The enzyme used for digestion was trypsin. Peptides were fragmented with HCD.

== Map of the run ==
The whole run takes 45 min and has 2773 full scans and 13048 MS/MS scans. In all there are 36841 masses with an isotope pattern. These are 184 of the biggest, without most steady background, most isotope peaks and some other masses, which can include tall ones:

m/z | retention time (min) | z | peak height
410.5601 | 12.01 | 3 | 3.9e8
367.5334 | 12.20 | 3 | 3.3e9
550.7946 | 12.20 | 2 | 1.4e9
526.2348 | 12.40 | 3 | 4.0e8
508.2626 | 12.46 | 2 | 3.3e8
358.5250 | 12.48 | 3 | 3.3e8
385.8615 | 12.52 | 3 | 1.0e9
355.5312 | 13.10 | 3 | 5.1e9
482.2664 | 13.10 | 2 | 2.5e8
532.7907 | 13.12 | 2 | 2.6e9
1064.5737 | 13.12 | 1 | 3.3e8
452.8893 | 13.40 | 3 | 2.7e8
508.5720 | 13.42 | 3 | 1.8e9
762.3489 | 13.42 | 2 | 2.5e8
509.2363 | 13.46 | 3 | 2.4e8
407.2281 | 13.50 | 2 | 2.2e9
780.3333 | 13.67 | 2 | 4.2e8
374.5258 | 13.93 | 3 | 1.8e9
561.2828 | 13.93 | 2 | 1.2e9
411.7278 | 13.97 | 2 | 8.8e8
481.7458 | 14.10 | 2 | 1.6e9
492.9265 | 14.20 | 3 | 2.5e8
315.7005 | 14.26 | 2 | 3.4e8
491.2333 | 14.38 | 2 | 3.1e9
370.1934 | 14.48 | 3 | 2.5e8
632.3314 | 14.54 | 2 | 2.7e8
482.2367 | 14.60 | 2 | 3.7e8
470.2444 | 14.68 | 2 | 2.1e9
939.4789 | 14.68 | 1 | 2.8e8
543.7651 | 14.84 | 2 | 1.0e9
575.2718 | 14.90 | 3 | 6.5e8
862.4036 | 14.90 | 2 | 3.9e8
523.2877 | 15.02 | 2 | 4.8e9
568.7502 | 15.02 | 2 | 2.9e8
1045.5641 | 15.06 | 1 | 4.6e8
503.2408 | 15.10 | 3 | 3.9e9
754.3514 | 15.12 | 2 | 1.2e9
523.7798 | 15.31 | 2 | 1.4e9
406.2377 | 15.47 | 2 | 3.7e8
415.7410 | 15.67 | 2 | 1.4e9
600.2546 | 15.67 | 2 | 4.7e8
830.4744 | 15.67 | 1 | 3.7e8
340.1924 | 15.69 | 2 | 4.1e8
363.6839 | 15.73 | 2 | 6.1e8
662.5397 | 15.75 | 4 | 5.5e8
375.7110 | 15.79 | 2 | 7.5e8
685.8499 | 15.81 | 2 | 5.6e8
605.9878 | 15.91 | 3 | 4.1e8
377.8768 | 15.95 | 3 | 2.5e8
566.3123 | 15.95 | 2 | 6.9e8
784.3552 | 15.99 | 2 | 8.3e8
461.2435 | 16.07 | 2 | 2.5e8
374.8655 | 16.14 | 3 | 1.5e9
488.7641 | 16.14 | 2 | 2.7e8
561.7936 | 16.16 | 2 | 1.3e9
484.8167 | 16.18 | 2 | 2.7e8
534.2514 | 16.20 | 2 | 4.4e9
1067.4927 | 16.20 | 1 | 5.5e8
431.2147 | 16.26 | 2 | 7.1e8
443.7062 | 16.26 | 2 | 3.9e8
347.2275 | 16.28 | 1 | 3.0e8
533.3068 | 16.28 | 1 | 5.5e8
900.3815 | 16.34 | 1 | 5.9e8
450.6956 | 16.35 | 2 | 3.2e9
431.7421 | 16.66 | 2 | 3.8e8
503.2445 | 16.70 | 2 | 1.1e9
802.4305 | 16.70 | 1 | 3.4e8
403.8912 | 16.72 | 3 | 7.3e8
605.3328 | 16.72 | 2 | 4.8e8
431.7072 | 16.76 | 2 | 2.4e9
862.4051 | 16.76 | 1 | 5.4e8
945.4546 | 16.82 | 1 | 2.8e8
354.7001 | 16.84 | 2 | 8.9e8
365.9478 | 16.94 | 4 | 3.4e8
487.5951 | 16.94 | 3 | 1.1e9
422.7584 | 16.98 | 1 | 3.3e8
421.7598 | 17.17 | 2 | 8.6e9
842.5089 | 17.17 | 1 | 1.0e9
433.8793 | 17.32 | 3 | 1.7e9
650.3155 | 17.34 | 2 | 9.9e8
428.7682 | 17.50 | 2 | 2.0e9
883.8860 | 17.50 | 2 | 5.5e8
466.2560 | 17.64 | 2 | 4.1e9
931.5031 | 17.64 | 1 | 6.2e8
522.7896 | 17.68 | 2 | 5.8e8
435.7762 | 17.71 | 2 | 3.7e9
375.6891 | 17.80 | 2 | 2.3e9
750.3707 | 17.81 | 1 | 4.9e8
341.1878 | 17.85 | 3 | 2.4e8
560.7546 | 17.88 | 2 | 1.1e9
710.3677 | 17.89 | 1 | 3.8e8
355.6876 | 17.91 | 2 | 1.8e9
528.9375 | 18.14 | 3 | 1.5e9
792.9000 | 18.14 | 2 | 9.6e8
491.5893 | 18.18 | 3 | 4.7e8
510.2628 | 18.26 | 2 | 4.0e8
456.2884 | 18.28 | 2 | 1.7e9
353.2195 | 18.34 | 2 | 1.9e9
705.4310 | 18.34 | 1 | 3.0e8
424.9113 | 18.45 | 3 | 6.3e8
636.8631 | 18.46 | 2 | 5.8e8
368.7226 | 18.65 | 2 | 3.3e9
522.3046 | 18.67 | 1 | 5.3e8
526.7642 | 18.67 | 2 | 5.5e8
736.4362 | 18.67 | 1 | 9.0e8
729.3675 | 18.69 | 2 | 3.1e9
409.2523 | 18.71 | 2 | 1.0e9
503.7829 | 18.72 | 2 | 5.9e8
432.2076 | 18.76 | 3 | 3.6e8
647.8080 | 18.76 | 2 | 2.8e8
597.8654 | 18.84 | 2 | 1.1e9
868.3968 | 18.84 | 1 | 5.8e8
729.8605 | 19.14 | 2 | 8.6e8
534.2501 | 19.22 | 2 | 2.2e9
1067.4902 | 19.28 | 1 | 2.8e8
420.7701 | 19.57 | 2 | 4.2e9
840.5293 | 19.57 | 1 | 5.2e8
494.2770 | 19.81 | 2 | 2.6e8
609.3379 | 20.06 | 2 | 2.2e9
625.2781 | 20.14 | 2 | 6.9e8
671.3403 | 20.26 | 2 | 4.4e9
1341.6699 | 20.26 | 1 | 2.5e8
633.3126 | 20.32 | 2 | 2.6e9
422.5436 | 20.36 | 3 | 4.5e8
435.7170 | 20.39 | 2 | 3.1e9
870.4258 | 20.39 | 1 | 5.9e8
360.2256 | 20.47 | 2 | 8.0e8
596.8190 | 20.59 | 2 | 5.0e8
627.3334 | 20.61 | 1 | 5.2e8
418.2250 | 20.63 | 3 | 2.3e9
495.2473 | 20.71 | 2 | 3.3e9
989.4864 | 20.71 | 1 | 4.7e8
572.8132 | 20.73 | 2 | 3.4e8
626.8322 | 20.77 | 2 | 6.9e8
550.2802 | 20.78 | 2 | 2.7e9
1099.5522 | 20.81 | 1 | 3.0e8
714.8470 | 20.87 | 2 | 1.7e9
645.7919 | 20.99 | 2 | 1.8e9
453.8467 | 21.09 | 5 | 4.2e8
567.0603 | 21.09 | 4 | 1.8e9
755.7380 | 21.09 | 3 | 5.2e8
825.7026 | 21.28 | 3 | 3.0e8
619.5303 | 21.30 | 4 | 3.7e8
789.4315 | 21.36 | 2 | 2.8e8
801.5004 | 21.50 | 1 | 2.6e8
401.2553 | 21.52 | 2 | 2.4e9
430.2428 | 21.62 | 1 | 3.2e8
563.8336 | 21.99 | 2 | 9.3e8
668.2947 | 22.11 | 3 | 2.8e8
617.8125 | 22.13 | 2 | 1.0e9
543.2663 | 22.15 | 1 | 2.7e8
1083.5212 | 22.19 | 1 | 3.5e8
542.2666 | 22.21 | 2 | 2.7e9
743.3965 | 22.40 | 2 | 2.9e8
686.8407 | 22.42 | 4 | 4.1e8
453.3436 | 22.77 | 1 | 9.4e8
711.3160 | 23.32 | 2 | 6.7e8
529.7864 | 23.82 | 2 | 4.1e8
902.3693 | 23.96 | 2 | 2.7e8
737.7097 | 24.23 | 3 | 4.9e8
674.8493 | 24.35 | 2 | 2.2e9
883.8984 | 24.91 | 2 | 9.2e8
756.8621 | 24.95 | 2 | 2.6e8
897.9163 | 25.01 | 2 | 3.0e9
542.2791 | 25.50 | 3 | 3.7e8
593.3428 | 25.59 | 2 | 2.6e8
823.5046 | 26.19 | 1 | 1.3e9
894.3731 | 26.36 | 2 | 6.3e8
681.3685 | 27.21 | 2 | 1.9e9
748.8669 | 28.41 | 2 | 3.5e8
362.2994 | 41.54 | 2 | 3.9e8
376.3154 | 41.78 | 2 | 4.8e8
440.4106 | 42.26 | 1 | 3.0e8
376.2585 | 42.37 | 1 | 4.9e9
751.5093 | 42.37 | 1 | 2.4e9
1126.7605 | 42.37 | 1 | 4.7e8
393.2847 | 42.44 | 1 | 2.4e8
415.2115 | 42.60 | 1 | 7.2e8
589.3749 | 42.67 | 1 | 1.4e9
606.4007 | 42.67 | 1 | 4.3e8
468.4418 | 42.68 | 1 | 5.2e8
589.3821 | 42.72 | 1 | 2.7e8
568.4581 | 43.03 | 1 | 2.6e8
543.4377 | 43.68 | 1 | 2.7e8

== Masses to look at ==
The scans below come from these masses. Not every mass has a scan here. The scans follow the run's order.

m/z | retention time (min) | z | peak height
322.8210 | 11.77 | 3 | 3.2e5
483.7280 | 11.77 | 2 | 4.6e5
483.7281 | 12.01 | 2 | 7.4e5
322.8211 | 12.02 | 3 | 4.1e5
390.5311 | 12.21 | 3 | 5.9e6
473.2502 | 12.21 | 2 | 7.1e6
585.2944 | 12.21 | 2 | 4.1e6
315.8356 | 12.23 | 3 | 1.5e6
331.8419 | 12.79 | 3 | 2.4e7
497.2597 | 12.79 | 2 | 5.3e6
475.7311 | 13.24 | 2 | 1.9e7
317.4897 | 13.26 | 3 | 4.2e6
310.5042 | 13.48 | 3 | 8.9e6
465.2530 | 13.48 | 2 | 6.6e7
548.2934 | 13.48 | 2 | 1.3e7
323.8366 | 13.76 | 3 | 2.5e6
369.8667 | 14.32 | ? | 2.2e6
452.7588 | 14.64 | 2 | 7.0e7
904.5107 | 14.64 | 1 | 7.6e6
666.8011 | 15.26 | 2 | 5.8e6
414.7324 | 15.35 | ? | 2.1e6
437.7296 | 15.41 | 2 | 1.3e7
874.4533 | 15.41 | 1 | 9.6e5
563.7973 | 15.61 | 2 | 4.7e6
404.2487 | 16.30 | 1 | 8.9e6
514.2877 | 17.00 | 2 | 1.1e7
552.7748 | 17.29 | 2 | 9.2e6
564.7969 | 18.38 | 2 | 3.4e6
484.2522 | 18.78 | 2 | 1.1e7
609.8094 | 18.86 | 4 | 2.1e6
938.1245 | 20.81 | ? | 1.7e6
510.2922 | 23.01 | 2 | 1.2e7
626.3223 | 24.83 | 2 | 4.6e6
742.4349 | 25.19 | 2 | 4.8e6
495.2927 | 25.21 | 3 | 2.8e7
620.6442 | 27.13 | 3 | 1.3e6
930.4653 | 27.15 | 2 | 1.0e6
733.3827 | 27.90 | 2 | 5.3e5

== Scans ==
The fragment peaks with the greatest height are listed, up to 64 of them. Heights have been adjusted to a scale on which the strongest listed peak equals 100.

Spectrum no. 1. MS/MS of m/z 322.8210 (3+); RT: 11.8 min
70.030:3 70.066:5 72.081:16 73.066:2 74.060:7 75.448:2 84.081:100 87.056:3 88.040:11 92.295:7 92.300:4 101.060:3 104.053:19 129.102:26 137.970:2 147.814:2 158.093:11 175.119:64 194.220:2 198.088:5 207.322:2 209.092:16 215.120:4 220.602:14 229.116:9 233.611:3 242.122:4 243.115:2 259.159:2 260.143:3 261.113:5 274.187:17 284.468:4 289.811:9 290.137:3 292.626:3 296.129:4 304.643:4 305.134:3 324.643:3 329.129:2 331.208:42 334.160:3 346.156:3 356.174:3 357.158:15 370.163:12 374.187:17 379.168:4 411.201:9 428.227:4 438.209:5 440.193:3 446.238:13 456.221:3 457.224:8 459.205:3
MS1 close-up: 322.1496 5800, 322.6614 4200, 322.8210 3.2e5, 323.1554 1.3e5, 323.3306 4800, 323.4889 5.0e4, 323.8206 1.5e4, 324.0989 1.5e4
Candidates:
1) KMNM(+15.99)DGVR	almost certain
Ions assigned: [(175.119, "y1"), (274.187, "y2"), (331.208, "y3"), (446.238, "y4"), (260.143, "b2"), (374.187, "b3"), (261.113, "b4^2+"), (158.093, "y1-NH3"), (428.227, "y4-H2O"), (243.115, "b2-NH3"), (356.174, "b3-H2O"), (357.158, "b3-NH3"), (457.224, "b4-CH4SO"), (72.081, "V immonium"), (84.081, "K-NH3 immonium"), (87.056, "N immonium"), (88.040, "D immonium"), (104.053, "M immonium")]

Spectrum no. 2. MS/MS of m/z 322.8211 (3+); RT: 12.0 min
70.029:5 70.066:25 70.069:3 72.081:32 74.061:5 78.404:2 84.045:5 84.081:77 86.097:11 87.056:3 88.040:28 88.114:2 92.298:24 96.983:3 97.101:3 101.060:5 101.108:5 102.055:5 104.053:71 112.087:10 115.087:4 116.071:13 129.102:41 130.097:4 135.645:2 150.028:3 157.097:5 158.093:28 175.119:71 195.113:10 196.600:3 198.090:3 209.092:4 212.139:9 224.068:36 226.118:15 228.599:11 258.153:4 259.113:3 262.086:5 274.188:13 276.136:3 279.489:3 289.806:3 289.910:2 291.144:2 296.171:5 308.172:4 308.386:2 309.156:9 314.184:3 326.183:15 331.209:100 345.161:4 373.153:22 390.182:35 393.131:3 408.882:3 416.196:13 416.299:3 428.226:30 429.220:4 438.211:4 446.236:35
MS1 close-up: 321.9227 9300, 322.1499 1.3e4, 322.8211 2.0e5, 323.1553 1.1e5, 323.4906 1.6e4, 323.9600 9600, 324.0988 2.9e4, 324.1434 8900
Same precursor as scan 1 and at about the same time. A modification may sit on another residue here, which would move the fragments between the two sites. The peaks in common include scan 1's y1, y2, y3 and y4.
Candidates:
1) KM(+15.99)NMDGVR	almost certain
Ions assigned: [(175.119, "y1"), (274.188, "y2"), (331.209, "y3"), (446.236, "y4"), (276.136, "b2"), (390.182, "b3"), (158.093, "y1-NH3"), (314.184, "y3-NH3"), (428.226, "y4-H2O"), (212.139, "b2-CH4SO"), (259.113, "b2-NH3"), (326.183, "b3-CH4SO"), (373.153, "b3-NH3"), (101.108, "a1"), (129.102, "int GV-CO"), (157.097, "int GV"), (262.086, "int M(+15.99)N"), (72.081, "V immonium"), (84.081, "K-NH3 immonium"), (87.056, "N immonium"), (88.040, "D immonium"), (104.053, "M immonium"), (112.087, "R-NH3 immonium")]

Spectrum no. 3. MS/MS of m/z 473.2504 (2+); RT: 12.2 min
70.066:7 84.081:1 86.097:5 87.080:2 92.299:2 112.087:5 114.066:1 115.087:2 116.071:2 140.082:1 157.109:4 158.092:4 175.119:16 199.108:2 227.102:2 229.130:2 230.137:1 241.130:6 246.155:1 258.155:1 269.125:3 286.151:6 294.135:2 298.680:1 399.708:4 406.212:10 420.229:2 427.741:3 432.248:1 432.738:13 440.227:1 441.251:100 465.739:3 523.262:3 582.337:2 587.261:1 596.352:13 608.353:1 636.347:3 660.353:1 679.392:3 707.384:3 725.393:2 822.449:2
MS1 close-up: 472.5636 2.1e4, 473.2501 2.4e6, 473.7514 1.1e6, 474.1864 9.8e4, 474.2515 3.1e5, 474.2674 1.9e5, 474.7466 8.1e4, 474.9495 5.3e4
Candidates:
1) REPGM(+15.99)LAR	almost certain
Ions assigned: [(175.119, "y1"), (246.155, "y2"), (660.353, "y6"), (286.151, "b2"), (440.227, "b4"), (587.261, "b5"), (294.135, "b5^2+"), (157.109, "y1-H2O"), (158.092, "y1-NH3"), (229.130, "y2-NH3"), (596.352, "y6-CH4SO"), (725.393, "y7-CH4SO"), (269.125, "b2-NH3"), (523.262, "b5-CH4SO"), (636.347, "b6-CH4SO"), (707.384, "b7-CH4SO"), (258.155, "a2"), (441.251, "precursor-CH4SO^2+"), (70.066, "P immonium"), (86.097, "L/I immonium"), (112.087, "R-NH3 immonium")]

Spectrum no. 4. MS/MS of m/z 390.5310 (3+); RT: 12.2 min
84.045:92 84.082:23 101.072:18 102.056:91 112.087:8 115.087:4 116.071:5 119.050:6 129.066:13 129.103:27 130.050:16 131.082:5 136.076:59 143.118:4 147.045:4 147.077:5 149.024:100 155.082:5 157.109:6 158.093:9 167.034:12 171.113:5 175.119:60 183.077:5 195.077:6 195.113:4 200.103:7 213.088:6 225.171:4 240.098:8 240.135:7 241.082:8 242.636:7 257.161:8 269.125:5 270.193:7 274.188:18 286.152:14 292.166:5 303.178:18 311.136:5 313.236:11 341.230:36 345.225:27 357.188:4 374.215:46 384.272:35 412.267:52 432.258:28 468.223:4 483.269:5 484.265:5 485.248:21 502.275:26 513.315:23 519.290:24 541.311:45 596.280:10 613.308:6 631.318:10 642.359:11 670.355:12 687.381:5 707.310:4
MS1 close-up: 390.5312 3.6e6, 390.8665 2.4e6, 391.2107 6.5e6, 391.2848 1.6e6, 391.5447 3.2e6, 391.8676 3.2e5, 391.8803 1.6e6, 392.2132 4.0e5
Candidates:
1) YKETESSAVR	almost certain
Ions assigned: [(175.119, "y1"), (274.188, "y2"), (345.225, "y3"), (432.258, "y4"), (519.290, "y5"), (292.166, "b2"), (157.109, "y1-H2O"), (158.093, "y1-NH3"), (257.161, "y2-NH3"), (84.045, "E-H2O immonium"), (84.082, "K-NH3 immonium"), (102.056, "E immonium"), (112.087, "R-NH3 immonium"), (136.076, "Y immonium")]

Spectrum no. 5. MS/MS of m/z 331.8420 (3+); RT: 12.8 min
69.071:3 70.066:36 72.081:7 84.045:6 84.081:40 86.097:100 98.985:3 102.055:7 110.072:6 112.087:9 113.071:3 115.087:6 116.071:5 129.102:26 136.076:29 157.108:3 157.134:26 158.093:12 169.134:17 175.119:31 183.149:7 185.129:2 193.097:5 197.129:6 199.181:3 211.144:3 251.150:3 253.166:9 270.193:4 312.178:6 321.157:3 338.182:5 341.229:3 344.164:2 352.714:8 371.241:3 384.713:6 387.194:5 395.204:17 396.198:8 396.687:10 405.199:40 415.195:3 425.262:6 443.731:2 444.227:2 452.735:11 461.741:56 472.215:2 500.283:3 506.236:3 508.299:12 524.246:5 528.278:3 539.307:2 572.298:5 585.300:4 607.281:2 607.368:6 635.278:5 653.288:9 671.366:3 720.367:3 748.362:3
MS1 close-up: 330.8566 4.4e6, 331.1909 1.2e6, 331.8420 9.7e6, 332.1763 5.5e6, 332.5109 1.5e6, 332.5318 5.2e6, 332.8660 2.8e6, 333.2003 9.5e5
Candidates:
1) ALREEGYR	almost certain
Ions assigned: [(175.119, "y1"), (338.182, "y2"), (395.204, "y3"), (524.246, "y4"), (653.288, "y5"), (405.199, "y6^2+"), (461.741, "y7^2+"), (185.129, "b2"), (341.229, "b3"), (157.108, "y1-H2O"), (158.093, "y1-NH3"), (321.157, "y2-NH3"), (506.236, "y4-H2O"), (635.278, "y5-H2O"), (396.198, "y6-H2O^2+"), (396.687, "y6-NH3^2+"), (452.735, "y7-H2O^2+"), (157.134, "a2"), (270.193, "int LR"), (415.195, "int REE"), (472.215, "int REEG"), (528.278, "int LREE"), (84.045, "E-H2O immonium"), (86.097, "L/I immonium"), (102.055, "E immonium"), (112.087, "R-NH3 immonium"), (136.076, "Y immonium")]

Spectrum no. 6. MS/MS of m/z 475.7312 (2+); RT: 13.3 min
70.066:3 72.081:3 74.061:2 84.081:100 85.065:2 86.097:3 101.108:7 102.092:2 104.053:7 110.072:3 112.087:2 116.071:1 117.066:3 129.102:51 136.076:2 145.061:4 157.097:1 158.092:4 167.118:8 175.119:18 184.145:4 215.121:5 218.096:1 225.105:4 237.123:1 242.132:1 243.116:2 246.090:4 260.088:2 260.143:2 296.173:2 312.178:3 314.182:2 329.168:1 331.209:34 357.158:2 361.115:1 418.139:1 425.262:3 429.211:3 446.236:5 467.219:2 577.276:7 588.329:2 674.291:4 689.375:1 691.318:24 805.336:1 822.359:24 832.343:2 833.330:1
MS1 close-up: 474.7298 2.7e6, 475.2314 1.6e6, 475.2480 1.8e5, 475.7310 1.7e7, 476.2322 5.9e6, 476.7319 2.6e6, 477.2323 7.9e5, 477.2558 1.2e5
Against scan 1, this peptide measures about 15.99 Da lighter. Recurring here: scan 1's b2, y1, y3 and y4.
Candidates:
1) KMNMDGVR	almost certain
Ions assigned: [(175.119, "y1"), (331.209, "y3"), (446.236, "y4"), (577.276, "y5"), (691.318, "y6"), (822.359, "y7"), (260.143, "b2"), (158.092, "y1-NH3"), (314.182, "y3-NH3"), (429.211, "y4-NH3"), (674.291, "y6-NH3"), (805.336, "y7-NH3"), (242.132, "b2-H2O"), (243.116, "b2-NH3"), (357.158, "b3-NH3"), (101.108, "a1"), (467.219, "precursor-NH3^2+"), (129.102, "int GV-CO"), (157.097, "int GV"), (218.096, "int MN-CO"), (246.090, "int MN"), (361.115, "int NMD"), (418.139, "int NMDG"), (72.081, "V immonium"), (84.081, "K-NH3 immonium"), (104.053, "M immonium"), (112.087, "R-NH3 immonium")]

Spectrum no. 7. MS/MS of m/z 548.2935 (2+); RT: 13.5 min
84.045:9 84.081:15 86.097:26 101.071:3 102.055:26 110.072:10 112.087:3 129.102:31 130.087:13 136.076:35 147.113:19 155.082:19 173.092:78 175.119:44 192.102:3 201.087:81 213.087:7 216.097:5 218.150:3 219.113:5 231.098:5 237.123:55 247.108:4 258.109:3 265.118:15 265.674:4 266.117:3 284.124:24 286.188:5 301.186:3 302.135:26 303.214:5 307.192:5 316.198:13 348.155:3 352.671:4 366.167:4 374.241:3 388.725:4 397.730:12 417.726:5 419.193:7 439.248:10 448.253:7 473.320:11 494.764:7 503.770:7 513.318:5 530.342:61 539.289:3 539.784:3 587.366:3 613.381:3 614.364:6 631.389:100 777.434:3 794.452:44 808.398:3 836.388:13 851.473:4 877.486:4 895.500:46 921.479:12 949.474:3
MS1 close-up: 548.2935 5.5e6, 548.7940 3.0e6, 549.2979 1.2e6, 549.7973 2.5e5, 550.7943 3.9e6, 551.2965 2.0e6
Candidates: none found

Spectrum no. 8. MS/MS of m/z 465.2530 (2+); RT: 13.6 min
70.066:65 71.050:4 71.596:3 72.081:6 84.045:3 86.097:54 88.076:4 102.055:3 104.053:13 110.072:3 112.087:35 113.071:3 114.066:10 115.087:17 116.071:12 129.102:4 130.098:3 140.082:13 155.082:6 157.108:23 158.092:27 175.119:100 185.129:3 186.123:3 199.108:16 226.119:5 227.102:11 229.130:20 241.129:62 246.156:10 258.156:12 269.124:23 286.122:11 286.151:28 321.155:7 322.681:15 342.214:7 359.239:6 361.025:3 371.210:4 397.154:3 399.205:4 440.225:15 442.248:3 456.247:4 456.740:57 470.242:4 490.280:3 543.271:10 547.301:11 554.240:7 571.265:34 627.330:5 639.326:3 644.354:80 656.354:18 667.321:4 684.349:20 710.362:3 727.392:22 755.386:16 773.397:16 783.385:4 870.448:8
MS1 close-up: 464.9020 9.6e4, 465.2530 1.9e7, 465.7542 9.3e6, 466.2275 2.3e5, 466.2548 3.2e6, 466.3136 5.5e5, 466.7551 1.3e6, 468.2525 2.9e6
Against scan 3, the neutral mass is about 15.99 Da lighter. The peaks in common include scan 3's b2, b4, y1 and y2. Shifted by that mass: that scan's b5 to 571.265, y6 to 644.354.
Candidates:
1) REPGMLAR	almost certain
Ions assigned: [(175.119, "y1"), (246.156, "y2"), (359.239, "y3"), (490.280, "y4"), (547.301, "y5"), (644.354, "y6"), (322.681, "y6^2+"), (773.397, "y7"), (286.151, "b2"), (440.225, "b4"), (571.265, "b5"), (684.349, "b6"), (755.386, "b7"), (157.108, "y1-H2O"), (158.092, "y1-NH3"), (229.130, "y2-NH3"), (342.214, "y3-NH3"), (627.330, "y6-NH3"), (269.124, "b2-NH3"), (554.240, "b5-NH3"), (667.321, "b6-NH3"), (258.156, "a2"), (543.271, "a5"), (656.354, "a6"), (727.392, "a7"), (456.247, "precursor-H2O^2+"), (456.740, "precursor-NH3^2+"), (155.082, "int PG"), (185.129, "int LA"), (199.108, "int EP-CO"), (227.102, "int EP"), (286.122, "int PGM"), (399.205, "int PGML"), (470.242, "int PGMLA"), (70.066, "P immonium"), (84.045, "E-H2O immonium"), (86.097, "L/I immonium"), (102.055, "E immonium"), (104.053, "M immonium"), (112.087, "R-NH3 immonium")]

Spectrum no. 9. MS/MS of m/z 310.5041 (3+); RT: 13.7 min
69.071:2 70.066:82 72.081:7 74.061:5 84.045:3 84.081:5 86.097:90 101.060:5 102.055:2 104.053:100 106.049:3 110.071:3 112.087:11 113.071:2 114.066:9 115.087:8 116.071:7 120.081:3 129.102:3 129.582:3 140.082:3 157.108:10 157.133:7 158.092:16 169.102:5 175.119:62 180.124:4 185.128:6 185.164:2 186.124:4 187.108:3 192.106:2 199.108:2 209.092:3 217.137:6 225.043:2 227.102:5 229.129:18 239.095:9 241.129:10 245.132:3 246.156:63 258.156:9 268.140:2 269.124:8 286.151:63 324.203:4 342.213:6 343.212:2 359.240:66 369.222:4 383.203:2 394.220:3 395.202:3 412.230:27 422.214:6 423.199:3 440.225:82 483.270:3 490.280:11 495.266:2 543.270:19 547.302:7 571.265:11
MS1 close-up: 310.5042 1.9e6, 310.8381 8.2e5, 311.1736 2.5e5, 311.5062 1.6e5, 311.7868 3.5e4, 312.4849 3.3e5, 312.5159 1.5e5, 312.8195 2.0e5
Same neutral mass as scan 8, in a different charge state and at about the same time. The peaks in common include that scan's b2, b4, b5, y1, y2, y3, y4 and y5.
Candidates:
1) REPGMLAR	almost certain
Ions assigned: [(175.119, "y1"), (246.156, "y2"), (359.240, "y3"), (180.124, "y3^2+"), (490.280, "y4"), (547.302, "y5"), (286.151, "b2"), (383.203, "b3"), (192.106, "b3^2+"), (440.225, "b4"), (571.265, "b5"), (157.108, "y1-H2O"), (158.092, "y1-NH3"), (229.129, "y2-NH3"), (342.213, "y3-NH3"), (268.140, "b2-H2O"), (269.124, "b2-NH3"), (422.214, "b4-H2O"), (423.199, "b4-NH3"), (258.156, "a2"), (412.230, "a4"), (543.270, "a5"), (157.133, "int LA-CO"), (185.128, "int LA"), (199.108, "int EP-CO"), (209.092, "int EP-H2O"), (217.137, "int ML-CO"), (227.102, "int EP"), (245.132, "int ML"), (70.066, "P immonium"), (84.045, "E-H2O immonium"), (86.097, "L/I immonium"), (102.055, "E immonium"), (104.053, "M immonium"), (112.087, "R-NH3 immonium")]

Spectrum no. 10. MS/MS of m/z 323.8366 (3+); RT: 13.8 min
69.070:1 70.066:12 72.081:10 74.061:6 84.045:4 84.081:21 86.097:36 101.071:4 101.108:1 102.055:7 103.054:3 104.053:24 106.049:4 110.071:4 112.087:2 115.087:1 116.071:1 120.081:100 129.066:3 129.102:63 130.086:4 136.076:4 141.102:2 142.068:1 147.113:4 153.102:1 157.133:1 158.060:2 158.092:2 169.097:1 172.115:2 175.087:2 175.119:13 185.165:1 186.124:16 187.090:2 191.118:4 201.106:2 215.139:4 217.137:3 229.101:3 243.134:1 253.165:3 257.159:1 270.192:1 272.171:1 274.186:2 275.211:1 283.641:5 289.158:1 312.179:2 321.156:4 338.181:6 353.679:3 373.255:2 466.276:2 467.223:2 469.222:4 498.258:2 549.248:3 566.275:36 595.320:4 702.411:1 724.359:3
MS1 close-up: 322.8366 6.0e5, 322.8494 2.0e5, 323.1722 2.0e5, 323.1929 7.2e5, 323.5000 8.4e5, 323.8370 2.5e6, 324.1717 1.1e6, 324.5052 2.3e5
Candidates:
1) FAGKPMYR	almost certain
Ions assigned: [(175.119, "y1"), (338.181, "y2"), (469.222, "y3"), (566.275, "y4"), (283.641, "y4^2+"), (158.092, "y1-NH3"), (321.156, "y2-NH3"), (549.248, "y4-NH3"), (191.118, "a2"), (101.071, "int AG-CO"), (129.066, "int AG"), (186.124, "int GK"), (201.106, "int PM-CO"), (229.101, "int PM"), (257.159, "int AGK"), (70.066, "P immonium"), (84.081, "K-NH3 immonium"), (101.108, "K immonium"), (104.053, "M immonium"), (112.087, "R-NH3 immonium"), (120.081, "F immonium"), (136.076, "Y immonium")]

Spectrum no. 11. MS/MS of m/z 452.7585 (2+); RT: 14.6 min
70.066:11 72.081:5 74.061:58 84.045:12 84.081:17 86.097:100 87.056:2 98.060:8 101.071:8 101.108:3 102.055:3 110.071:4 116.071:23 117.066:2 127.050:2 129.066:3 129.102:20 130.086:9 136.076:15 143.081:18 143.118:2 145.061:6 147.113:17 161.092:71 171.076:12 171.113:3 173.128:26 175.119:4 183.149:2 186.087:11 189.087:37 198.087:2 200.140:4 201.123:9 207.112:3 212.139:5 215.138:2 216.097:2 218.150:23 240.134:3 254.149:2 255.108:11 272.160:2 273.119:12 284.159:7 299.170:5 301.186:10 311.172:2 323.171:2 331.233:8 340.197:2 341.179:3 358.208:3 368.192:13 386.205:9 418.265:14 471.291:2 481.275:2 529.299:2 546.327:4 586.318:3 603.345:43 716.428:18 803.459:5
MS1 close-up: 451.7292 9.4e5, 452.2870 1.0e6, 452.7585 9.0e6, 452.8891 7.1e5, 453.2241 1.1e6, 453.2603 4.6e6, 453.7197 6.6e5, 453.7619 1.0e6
Candidates:
1) TSLGQSIAK	almost certain
Ions assigned: [(147.113, "y1"), (218.150, "y2"), (331.233, "y3"), (418.265, "y4"), (546.327, "y5"), (603.345, "y6"), (716.428, "y7"), (803.459, "y8"), (189.087, "b2"), (129.102, "y1-H2O"), (130.086, "y1-NH3"), (200.140, "y2-H2O"), (201.123, "y2-NH3"), (529.299, "y5-NH3"), (586.318, "y6-NH3"), (171.076, "b2-H2O"), (284.159, "b3-H2O"), (341.179, "b4-H2O"), (74.061, "a1"), (161.092, "a2"), (143.118, "int LG-CO"), (171.113, "int LG"), (186.087, "int GQ"), (198.087, "int QS-H2O"), (216.097, "int QS"), (254.149, "int SIA-H2O"), (255.108, "int GQS-H2O"), (272.160, "int SIA"), (273.119, "int GQS"), (299.170, "int LGQ"), (386.205, "int SLGQ"), (84.045, "Q-NH3 immonium"), (84.081, "K-NH3 immonium"), (86.097, "L/I immonium"), (101.071, "Q immonium"), (101.108, "K immonium")]

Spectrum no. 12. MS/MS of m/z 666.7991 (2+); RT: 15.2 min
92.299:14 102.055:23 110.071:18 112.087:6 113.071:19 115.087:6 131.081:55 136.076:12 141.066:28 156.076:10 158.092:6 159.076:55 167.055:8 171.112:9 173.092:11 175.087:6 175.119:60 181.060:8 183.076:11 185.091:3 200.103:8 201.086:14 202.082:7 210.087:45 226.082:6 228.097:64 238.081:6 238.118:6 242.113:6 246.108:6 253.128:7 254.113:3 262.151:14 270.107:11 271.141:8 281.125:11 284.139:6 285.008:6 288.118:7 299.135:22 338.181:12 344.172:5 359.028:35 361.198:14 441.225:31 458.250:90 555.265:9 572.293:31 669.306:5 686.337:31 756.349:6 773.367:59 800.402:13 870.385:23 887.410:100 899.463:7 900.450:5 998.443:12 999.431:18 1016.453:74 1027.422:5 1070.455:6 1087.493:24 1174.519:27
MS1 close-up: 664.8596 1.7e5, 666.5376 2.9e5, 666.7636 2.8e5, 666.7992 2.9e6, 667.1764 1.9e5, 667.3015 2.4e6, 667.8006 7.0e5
Candidates:
1) GTSAENSNNPWR	almost certain
Ions assigned: [(175.119, "y1"), (361.198, "y2"), (458.250, "y3"), (572.293, "y4"), (686.337, "y5"), (773.367, "y6"), (887.410, "y7"), (1016.453, "y8"), (1087.493, "y9"), (1174.519, "y10"), (159.076, "b2"), (246.108, "b3"), (158.092, "y1-NH3"), (344.172, "y2-NH3"), (441.225, "y3-NH3"), (555.265, "y4-NH3"), (669.306, "y5-NH3"), (870.385, "y7-NH3"), (998.443, "y8-H2O"), (999.431, "y8-NH3"), (1070.455, "y9-NH3"), (141.066, "b2-H2O"), (228.097, "b3-H2O"), (299.135, "b4-H2O"), (131.081, "a2"), (173.092, "int AE-CO"), (183.076, "int AE-H2O"), (201.086, "int AE"), (202.082, "int NS"), (270.107, "int SAE-H2O"), (284.139, "int PW"), (288.118, "int SAE"), (102.055, "E immonium"), (112.087, "R-NH3 immonium")]

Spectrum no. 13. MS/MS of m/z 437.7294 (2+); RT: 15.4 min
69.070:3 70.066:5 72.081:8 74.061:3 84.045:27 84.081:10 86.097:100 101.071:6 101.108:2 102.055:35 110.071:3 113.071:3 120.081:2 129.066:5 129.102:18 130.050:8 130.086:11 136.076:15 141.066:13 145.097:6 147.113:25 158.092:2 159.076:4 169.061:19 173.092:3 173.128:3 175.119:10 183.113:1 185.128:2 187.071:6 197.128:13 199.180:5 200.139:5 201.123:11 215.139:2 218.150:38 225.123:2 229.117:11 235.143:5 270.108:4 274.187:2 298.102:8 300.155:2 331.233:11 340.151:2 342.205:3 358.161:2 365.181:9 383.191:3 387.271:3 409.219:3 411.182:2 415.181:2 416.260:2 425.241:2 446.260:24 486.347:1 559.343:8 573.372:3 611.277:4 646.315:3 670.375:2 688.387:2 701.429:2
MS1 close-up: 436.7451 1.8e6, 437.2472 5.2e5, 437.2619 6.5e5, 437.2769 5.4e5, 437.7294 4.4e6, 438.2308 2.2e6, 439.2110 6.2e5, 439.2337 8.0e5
Candidates:
1) EGEIDIAK	almost certain
Ions assigned: [(147.113, "y1"), (218.150, "y2"), (331.233, "y3"), (446.260, "y4"), (559.343, "y5"), (688.387, "y6"), (187.071, "b2"), (129.102, "y1-H2O"), (130.086, "y1-NH3"), (200.139, "y2-H2O"), (201.123, "y2-NH3"), (670.375, "y6-H2O"), (169.061, "b2-H2O"), (298.102, "b3-H2O"), (411.182, "b4-H2O"), (102.055, "a1"), (159.076, "a2"), (185.128, "int IA"), (229.117, "int ID"), (300.155, "int GEI"), (340.151, "int EID-H2O"), (358.161, "int EID"), (415.181, "int GEID"), (84.045, "E-H2O immonium"), (84.081, "K-NH3 immonium"), (86.097, "L/I immonium"), (101.108, "K immonium")]

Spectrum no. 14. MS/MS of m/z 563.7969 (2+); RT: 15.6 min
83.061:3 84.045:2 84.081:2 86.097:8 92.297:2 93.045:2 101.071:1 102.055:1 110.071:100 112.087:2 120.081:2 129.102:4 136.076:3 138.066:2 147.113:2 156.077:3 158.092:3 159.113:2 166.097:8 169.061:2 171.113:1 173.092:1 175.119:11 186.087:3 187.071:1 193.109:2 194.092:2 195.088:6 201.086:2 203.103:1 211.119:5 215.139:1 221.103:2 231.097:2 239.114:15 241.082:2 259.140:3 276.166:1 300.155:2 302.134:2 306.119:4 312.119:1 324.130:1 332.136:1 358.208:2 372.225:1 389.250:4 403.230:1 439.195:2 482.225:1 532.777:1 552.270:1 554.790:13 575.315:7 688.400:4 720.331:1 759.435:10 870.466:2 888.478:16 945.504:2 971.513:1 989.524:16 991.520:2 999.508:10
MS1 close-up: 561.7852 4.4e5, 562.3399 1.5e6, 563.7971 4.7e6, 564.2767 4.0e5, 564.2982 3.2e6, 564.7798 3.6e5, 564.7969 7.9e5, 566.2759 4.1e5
Candidates:
1) HTEALGELTR	almost certain
Ions assigned: [(175.119, "y1"), (276.166, "y2"), (389.250, "y3"), (575.315, "y5"), (688.400, "y6"), (759.435, "y7"), (888.478, "y8"), (989.524, "y9"), (239.114, "b2"), (439.195, "b4"), (158.092, "y1-NH3"), (259.140, "y2-NH3"), (372.225, "y3-NH3"), (870.466, "y8-H2O"), (971.513, "y9-H2O"), (221.103, "b2-H2O"), (720.331, "b7-H2O"), (211.119, "a2"), (554.790, "precursor-H2O^2+"), (169.061, "int GE-H2O"), (171.113, "int LG"), (173.092, "int EA-CO"), (187.071, "int GE"), (201.086, "int EA"), (203.103, "int TE-CO"), (215.139, "int LT"), (231.097, "int TE"), (300.155, "int LGE"), (302.134, "int TEA"), (84.045, "E-H2O immonium"), (86.097, "L/I immonium"), (102.055, "E immonium"), (110.071, "H immonium"), (112.087, "R-NH3 immonium")]

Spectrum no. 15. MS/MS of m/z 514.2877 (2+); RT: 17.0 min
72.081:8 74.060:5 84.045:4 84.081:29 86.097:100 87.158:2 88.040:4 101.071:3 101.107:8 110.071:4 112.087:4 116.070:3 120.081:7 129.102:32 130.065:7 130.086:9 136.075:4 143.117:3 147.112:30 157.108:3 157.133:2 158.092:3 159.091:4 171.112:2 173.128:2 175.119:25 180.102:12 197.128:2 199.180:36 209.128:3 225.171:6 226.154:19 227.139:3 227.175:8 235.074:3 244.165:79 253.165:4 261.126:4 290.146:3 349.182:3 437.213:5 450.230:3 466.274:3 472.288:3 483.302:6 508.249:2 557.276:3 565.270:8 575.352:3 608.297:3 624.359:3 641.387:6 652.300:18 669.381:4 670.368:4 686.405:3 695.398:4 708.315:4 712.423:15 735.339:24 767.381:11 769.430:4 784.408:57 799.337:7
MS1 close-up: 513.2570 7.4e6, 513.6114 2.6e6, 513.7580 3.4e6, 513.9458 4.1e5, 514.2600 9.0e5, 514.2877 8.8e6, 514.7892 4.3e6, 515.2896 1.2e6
Candidates:
1) RLVNWDPK	almost certain
Ions assigned: [(147.112, "y1"), (244.165, "y2"), (483.302, "b4"), (669.381, "b5"), (784.408, "b6"), (129.102, "y1-H2O"), (130.086, "y1-NH3"), (226.154, "y2-H2O"), (227.139, "y2-NH3"), (253.165, "b2-NH3"), (466.274, "b4-NH3"), (767.381, "b6-NH3"), (641.387, "a5"), (72.081, "V immonium"), (84.081, "K-NH3 immonium"), (86.097, "L/I immonium"), (88.040, "D immonium"), (101.107, "K immonium"), (112.087, "R-NH3 immonium"), (159.091, "W immonium")]
Likely co-fragmented peptide: LIM(+15.99)SGAFDR, 2+, precursor 513.26. Ions: y1 175.119, b2 227.175, y2 290.146, y3 437.213, y4 508.249, y5 565.270, y6 652.300, y7 799.337

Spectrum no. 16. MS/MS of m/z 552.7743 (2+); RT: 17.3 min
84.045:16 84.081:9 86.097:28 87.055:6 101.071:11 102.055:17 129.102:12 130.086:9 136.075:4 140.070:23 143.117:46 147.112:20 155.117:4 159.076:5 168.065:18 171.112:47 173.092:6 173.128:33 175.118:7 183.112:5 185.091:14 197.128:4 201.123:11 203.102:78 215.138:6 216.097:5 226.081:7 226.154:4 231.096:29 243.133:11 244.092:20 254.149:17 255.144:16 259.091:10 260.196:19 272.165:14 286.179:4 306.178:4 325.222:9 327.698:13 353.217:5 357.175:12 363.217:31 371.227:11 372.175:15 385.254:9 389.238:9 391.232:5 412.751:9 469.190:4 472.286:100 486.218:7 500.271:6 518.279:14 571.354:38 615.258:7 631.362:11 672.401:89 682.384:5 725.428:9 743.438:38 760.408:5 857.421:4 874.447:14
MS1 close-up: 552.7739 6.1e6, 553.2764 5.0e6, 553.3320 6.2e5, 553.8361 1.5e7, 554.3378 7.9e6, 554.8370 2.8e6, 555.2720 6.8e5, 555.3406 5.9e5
Candidates:
1) TENELEEIK	almost certain
Ions assigned: [(147.112, "y1"), (260.196, "y2"), (389.238, "y3"), (518.279, "y4"), (631.362, "y5"), (760.408, "y6"), (874.447, "y7"), (231.096, "b2"), (129.102, "y1-H2O"), (130.086, "y1-NH3"), (371.227, "y3-H2O"), (500.271, "y4-H2O"), (857.421, "y7-NH3"), (203.102, "a2"), (357.175, "int NEL"), (372.175, "int ELE"), (486.218, "int ENEL"), (84.045, "E-H2O immonium"), (84.081, "K-NH3 immonium"), (86.097, "L/I immonium"), (87.055, "N immonium"), (102.055, "E immonium")]

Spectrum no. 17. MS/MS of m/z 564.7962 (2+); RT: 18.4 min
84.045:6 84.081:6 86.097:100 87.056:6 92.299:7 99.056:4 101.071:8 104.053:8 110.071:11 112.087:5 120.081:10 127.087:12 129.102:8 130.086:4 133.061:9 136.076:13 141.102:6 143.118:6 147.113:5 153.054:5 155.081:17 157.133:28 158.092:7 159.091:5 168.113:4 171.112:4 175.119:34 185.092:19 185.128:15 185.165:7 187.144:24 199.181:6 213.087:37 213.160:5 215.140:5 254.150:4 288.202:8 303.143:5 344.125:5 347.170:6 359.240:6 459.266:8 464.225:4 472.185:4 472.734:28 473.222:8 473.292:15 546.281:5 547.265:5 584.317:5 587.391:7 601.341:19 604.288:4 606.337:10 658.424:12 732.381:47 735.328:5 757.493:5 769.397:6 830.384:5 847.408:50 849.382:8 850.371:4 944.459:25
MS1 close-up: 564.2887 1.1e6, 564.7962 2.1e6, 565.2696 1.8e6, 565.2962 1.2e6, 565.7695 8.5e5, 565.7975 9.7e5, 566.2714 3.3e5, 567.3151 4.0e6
Candidates:
1) IAPDMQNALR	almost certain
Ions assigned: [(175.119, "y1"), (288.202, "y2"), (359.240, "y3"), (601.341, "y5"), (732.381, "y6"), (847.408, "y7"), (944.459, "y8"), (472.734, "y8^2+"), (185.128, "b2"), (158.092, "y1-NH3"), (584.317, "y5-NH3"), (830.384, "y7-NH3"), (464.225, "y8-NH3^2+"), (157.133, "a2"), (185.092, "int PD-CO"), (213.087, "int PD"), (344.125, "int PDM"), (472.185, "int PDMQ"), (84.045, "Q-NH3 immonium"), (86.097, "L/I immonium"), (87.056, "N immonium"), (101.071, "Q immonium"), (104.053, "M immonium"), (112.087, "R-NH3 immonium")]

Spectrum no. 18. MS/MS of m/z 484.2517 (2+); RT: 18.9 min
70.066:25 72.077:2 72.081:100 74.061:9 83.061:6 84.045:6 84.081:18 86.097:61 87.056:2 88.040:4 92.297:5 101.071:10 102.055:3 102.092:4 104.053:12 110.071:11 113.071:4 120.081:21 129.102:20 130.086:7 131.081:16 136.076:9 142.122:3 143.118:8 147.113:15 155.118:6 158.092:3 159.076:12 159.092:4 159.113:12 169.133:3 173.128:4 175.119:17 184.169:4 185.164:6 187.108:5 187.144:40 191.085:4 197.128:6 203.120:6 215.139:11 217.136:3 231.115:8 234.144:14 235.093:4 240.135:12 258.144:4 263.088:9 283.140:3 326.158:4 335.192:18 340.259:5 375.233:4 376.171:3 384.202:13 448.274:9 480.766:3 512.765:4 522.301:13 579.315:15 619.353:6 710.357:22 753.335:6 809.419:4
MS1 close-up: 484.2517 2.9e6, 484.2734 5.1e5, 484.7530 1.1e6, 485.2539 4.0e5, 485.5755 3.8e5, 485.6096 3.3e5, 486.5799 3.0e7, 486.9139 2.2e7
Candidates:
1) ASVMMLTSK	almost certain
Ions assigned: [(147.113, "y1"), (234.144, "y2"), (335.192, "y3"), (448.274, "y4"), (579.315, "y5"), (710.357, "y6"), (809.419, "y7"), (159.076, "b2"), (258.144, "b3"), (129.102, "y1-H2O"), (130.086, "y1-NH3"), (240.135, "b3-H2O"), (131.081, "a2"), (159.113, "int SV-CO"), (187.108, "int SV"), (187.144, "int LT-CO"), (197.128, "int LT-H2O"), (203.120, "int VM-CO"), (215.139, "int LT"), (231.115, "int VM"), (235.093, "int MM-CO"), (263.088, "int MM"), (376.171, "int MML"), (72.081, "V immonium"), (74.061, "T immonium"), (84.081, "K-NH3 immonium"), (86.097, "L/I immonium"), (104.053, "M immonium")]

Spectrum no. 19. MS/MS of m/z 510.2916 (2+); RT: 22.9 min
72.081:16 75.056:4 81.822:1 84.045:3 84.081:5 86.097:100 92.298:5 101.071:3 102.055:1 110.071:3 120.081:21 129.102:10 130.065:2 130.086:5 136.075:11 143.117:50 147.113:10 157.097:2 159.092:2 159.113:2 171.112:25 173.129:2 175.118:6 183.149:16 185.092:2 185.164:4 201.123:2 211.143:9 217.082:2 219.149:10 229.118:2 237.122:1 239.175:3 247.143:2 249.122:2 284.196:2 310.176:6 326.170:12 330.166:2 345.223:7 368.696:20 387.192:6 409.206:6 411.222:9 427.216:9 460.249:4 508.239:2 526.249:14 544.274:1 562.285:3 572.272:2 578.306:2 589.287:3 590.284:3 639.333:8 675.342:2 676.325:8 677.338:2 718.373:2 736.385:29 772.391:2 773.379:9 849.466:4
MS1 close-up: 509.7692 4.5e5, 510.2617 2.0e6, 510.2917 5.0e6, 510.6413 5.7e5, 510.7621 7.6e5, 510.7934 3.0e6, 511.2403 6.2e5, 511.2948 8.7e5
Candidates:
1) GILPIDTYK	almost certain
Ions assigned: [(147.113, "y1"), (310.176, "y2"), (411.222, "y3"), (526.249, "y4"), (639.333, "y5"), (736.385, "y6"), (368.696, "y6^2+"), (849.466, "y7"), (171.112, "b2"), (284.196, "b3"), (129.102, "y1-H2O"), (130.086, "y1-NH3"), (508.239, "y4-H2O"), (718.373, "y6-H2O"), (143.117, "a2"), (183.149, "int LP-CO"), (201.123, "int ID-CO"), (211.143, "int LP"), (217.082, "int DT"), (229.118, "int ID"), (326.170, "int PID"), (330.166, "int IDT"), (427.216, "int PIDT"), (590.284, "int PIDTY"), (84.081, "K-NH3 immonium"), (86.097, "L/I immonium"), (136.075, "Y immonium")]

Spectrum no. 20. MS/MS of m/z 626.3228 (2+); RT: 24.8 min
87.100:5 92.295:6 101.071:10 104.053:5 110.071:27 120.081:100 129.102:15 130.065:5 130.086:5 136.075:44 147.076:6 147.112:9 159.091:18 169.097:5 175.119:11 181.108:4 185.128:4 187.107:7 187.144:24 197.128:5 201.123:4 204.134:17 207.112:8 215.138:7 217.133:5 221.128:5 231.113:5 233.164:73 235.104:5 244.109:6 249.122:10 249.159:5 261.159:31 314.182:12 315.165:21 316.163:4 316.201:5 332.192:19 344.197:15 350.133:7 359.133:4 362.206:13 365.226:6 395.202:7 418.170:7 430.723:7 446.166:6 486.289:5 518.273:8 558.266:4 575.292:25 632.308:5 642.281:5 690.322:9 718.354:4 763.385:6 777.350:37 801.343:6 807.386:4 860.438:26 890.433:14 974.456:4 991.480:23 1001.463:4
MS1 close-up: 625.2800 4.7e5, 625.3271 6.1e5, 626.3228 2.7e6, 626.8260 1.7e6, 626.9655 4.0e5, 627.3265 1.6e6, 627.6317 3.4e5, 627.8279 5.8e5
Candidates:
1) IFTLSDGWQGK	almost certain
Ions assigned: [(147.112, "y1"), (204.134, "y2"), (332.192, "y3"), (518.273, "y4"), (575.292, "y5"), (690.322, "y6"), (777.350, "y7"), (890.433, "y8"), (991.480, "y9"), (261.159, "b2"), (362.206, "b3"), (129.102, "y1-H2O"), (130.086, "y1-NH3"), (187.107, "y2-NH3"), (314.182, "y3-H2O"), (315.165, "y3-NH3"), (558.266, "y5-NH3"), (974.456, "y9-NH3"), (344.197, "b3-H2O"), (233.164, "a2"), (187.144, "int TL-CO"), (197.128, "int TL-H2O"), (201.123, "int LS"), (215.138, "int TL"), (221.128, "int FT-CO"), (231.113, "int FT-H2O"), (244.109, "int GW"), (249.122, "int FT"), (359.133, "int DGW"), (446.166, "int SDGW"), (101.071, "Q immonium"), (120.081, "F immonium"), (159.091, "W immonium")]

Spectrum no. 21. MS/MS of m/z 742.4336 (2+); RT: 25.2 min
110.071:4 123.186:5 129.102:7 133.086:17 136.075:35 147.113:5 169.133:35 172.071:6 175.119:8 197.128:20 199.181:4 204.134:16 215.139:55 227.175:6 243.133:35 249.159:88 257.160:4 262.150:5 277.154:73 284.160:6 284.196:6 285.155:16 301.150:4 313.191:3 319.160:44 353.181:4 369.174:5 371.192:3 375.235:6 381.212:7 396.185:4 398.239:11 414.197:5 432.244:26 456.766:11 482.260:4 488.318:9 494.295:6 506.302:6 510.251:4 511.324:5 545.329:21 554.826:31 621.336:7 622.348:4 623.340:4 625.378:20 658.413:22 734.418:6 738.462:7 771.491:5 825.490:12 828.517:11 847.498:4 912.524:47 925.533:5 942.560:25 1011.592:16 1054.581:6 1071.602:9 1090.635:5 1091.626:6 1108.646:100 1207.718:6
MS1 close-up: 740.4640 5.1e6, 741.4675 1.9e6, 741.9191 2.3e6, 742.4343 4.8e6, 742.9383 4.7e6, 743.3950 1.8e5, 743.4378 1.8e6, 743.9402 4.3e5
Candidates:
1) LYVPVSSLHLISR	almost certain
Ions assigned: [(175.119, "y1"), (262.150, "y2"), (375.235, "y3"), (488.318, "y4"), (625.378, "y5"), (738.462, "y6"), (825.490, "y7"), (912.524, "y8"), (456.766, "y8^2+"), (1011.592, "y9"), (506.302, "y9^2+"), (1108.646, "y10"), (554.826, "y10^2+"), (1207.718, "y11"), (277.154, "b2"), (1090.635, "y10-H2O"), (1091.626, "b10-H2O"), (249.159, "a2"), (169.133, "int VP-CO"), (197.128, "int VP"), (199.181, "int LI-CO"), (227.175, "int LI"), (284.160, "int PVS"), (371.192, "int PVSS"), (621.336, "int PVSSLH"), (110.071, "H immonium"), (136.075, "Y immonium")]

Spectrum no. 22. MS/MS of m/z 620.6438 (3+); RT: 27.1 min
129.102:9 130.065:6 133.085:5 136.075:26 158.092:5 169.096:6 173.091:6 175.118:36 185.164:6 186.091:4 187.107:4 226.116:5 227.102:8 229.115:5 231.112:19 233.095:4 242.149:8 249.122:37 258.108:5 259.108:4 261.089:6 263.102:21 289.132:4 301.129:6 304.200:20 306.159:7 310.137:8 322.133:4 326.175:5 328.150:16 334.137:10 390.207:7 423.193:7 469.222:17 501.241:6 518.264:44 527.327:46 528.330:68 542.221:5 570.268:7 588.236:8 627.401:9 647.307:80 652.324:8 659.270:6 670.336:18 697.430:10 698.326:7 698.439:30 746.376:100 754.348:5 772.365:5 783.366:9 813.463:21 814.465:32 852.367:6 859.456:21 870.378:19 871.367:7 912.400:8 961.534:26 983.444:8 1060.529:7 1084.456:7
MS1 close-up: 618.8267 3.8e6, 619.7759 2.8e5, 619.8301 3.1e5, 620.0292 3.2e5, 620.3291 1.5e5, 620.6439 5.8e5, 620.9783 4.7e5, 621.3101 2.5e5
Candidates:
1) QLTPETMEAIVEQSQR	almost certain
Ions assigned: [(175.118, "y1"), (390.207, "y3"), (518.264, "y4"), (647.307, "y5"), (746.376, "y6"), (859.456, "y7"), (242.149, "b2"), (670.336, "b6"), (158.092, "y1-NH3"), (501.241, "y4-NH3"), (652.324, "b6-H2O"), (783.366, "b7-H2O"), (912.400, "b8-H2O"), (983.444, "b9-H2O"), (310.137, "int TPE-H2O"), (328.150, "int TPE"), (659.270, "int PETMEA")]

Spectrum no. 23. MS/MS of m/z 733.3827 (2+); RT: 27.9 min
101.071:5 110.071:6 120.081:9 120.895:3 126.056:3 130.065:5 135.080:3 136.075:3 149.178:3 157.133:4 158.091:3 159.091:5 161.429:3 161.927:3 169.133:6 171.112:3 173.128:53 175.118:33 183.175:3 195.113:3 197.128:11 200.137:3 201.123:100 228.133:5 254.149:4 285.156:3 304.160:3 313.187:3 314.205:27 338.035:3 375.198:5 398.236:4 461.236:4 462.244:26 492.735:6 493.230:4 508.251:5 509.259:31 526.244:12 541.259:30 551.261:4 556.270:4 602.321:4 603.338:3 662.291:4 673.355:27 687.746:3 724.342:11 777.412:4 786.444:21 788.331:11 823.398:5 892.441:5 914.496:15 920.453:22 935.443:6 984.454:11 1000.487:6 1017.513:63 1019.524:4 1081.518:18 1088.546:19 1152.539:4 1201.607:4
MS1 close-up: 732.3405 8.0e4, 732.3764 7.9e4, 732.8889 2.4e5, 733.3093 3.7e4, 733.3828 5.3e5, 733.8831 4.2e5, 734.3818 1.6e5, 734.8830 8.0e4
Candidates:
1) TVIAPPVFDFGM(+15.99)R	almost certain
Ions assigned: [(175.118, "y1"), (526.244, "y4"), (788.331, "y6"), (984.454, "y8"), (492.735, "y8^2+"), (1081.518, "y9"), (541.259, "y9^2+"), (1152.539, "y10"), (201.123, "b2"), (314.205, "b3"), (158.091, "y1-NH3"), (462.244, "y4-CH4SO"), (724.342, "y6-CH4SO"), (920.453, "y8-CH4SO"), (1017.513, "y9-CH4SO"), (509.259, "y9-CH4SO^2+"), (1088.546, "y10-CH4SO"), (173.128, "a2"), (169.133, "int PV-CO"), (195.113, "int PP"), (197.128, "int PV"), (556.270, "int PPVFD"), (120.081, "F immonium")]

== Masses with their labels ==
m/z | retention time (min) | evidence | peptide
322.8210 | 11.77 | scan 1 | KMNM(+15.99)DGVR
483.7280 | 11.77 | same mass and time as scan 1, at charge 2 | KMNM(+15.99)DGVR
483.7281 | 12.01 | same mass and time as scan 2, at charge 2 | KM(+15.99)NMDGVR
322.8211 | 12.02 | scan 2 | KM(+15.99)NMDGVR
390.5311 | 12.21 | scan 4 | YKETESSAVR
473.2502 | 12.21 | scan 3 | REPGM(+15.99)LAR
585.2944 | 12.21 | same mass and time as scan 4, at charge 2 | YKETESSAVR
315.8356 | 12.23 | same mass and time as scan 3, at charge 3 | REPGM(+15.99)LAR
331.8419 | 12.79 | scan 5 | ALREEGYR
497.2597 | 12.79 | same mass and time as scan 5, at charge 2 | ALREEGYR
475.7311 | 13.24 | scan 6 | KMNMDGVR
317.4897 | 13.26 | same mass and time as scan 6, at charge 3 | KMNMDGVR
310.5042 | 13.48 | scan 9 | REPGMLAR
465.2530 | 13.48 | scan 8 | REPGMLAR
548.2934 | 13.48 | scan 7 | unknown
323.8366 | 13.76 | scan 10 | FAGKPMYR
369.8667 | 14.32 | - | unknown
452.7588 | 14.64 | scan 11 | TSLGQSIAK
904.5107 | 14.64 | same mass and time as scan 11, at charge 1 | TSLGQSIAK
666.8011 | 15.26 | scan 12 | GTSAENSNNPWR
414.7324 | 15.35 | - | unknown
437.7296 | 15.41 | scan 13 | EGEIDIAK
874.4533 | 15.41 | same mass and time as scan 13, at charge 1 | EGEIDIAK
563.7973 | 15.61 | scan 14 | HTEALGELTR
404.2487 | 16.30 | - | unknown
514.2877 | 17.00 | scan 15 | RLVNWDPK
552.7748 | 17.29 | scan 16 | TENELEEIK
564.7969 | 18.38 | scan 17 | IAPDMQNALR
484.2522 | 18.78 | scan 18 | ASVMMLTSK
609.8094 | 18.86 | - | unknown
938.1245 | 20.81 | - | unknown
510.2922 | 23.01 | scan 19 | GILPIDTYK
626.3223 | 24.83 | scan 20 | IFTLSDGWQGK
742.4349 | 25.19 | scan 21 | LYVPVSSLHLISR
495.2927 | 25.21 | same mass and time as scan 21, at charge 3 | LYVPVSSLHLISR
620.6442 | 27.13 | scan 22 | QLTPETMEAIVEQSQR
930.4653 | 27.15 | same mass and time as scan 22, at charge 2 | QLTPETMEAIVEQSQR
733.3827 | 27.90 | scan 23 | TVIAPPVFDFGM(+15.99)R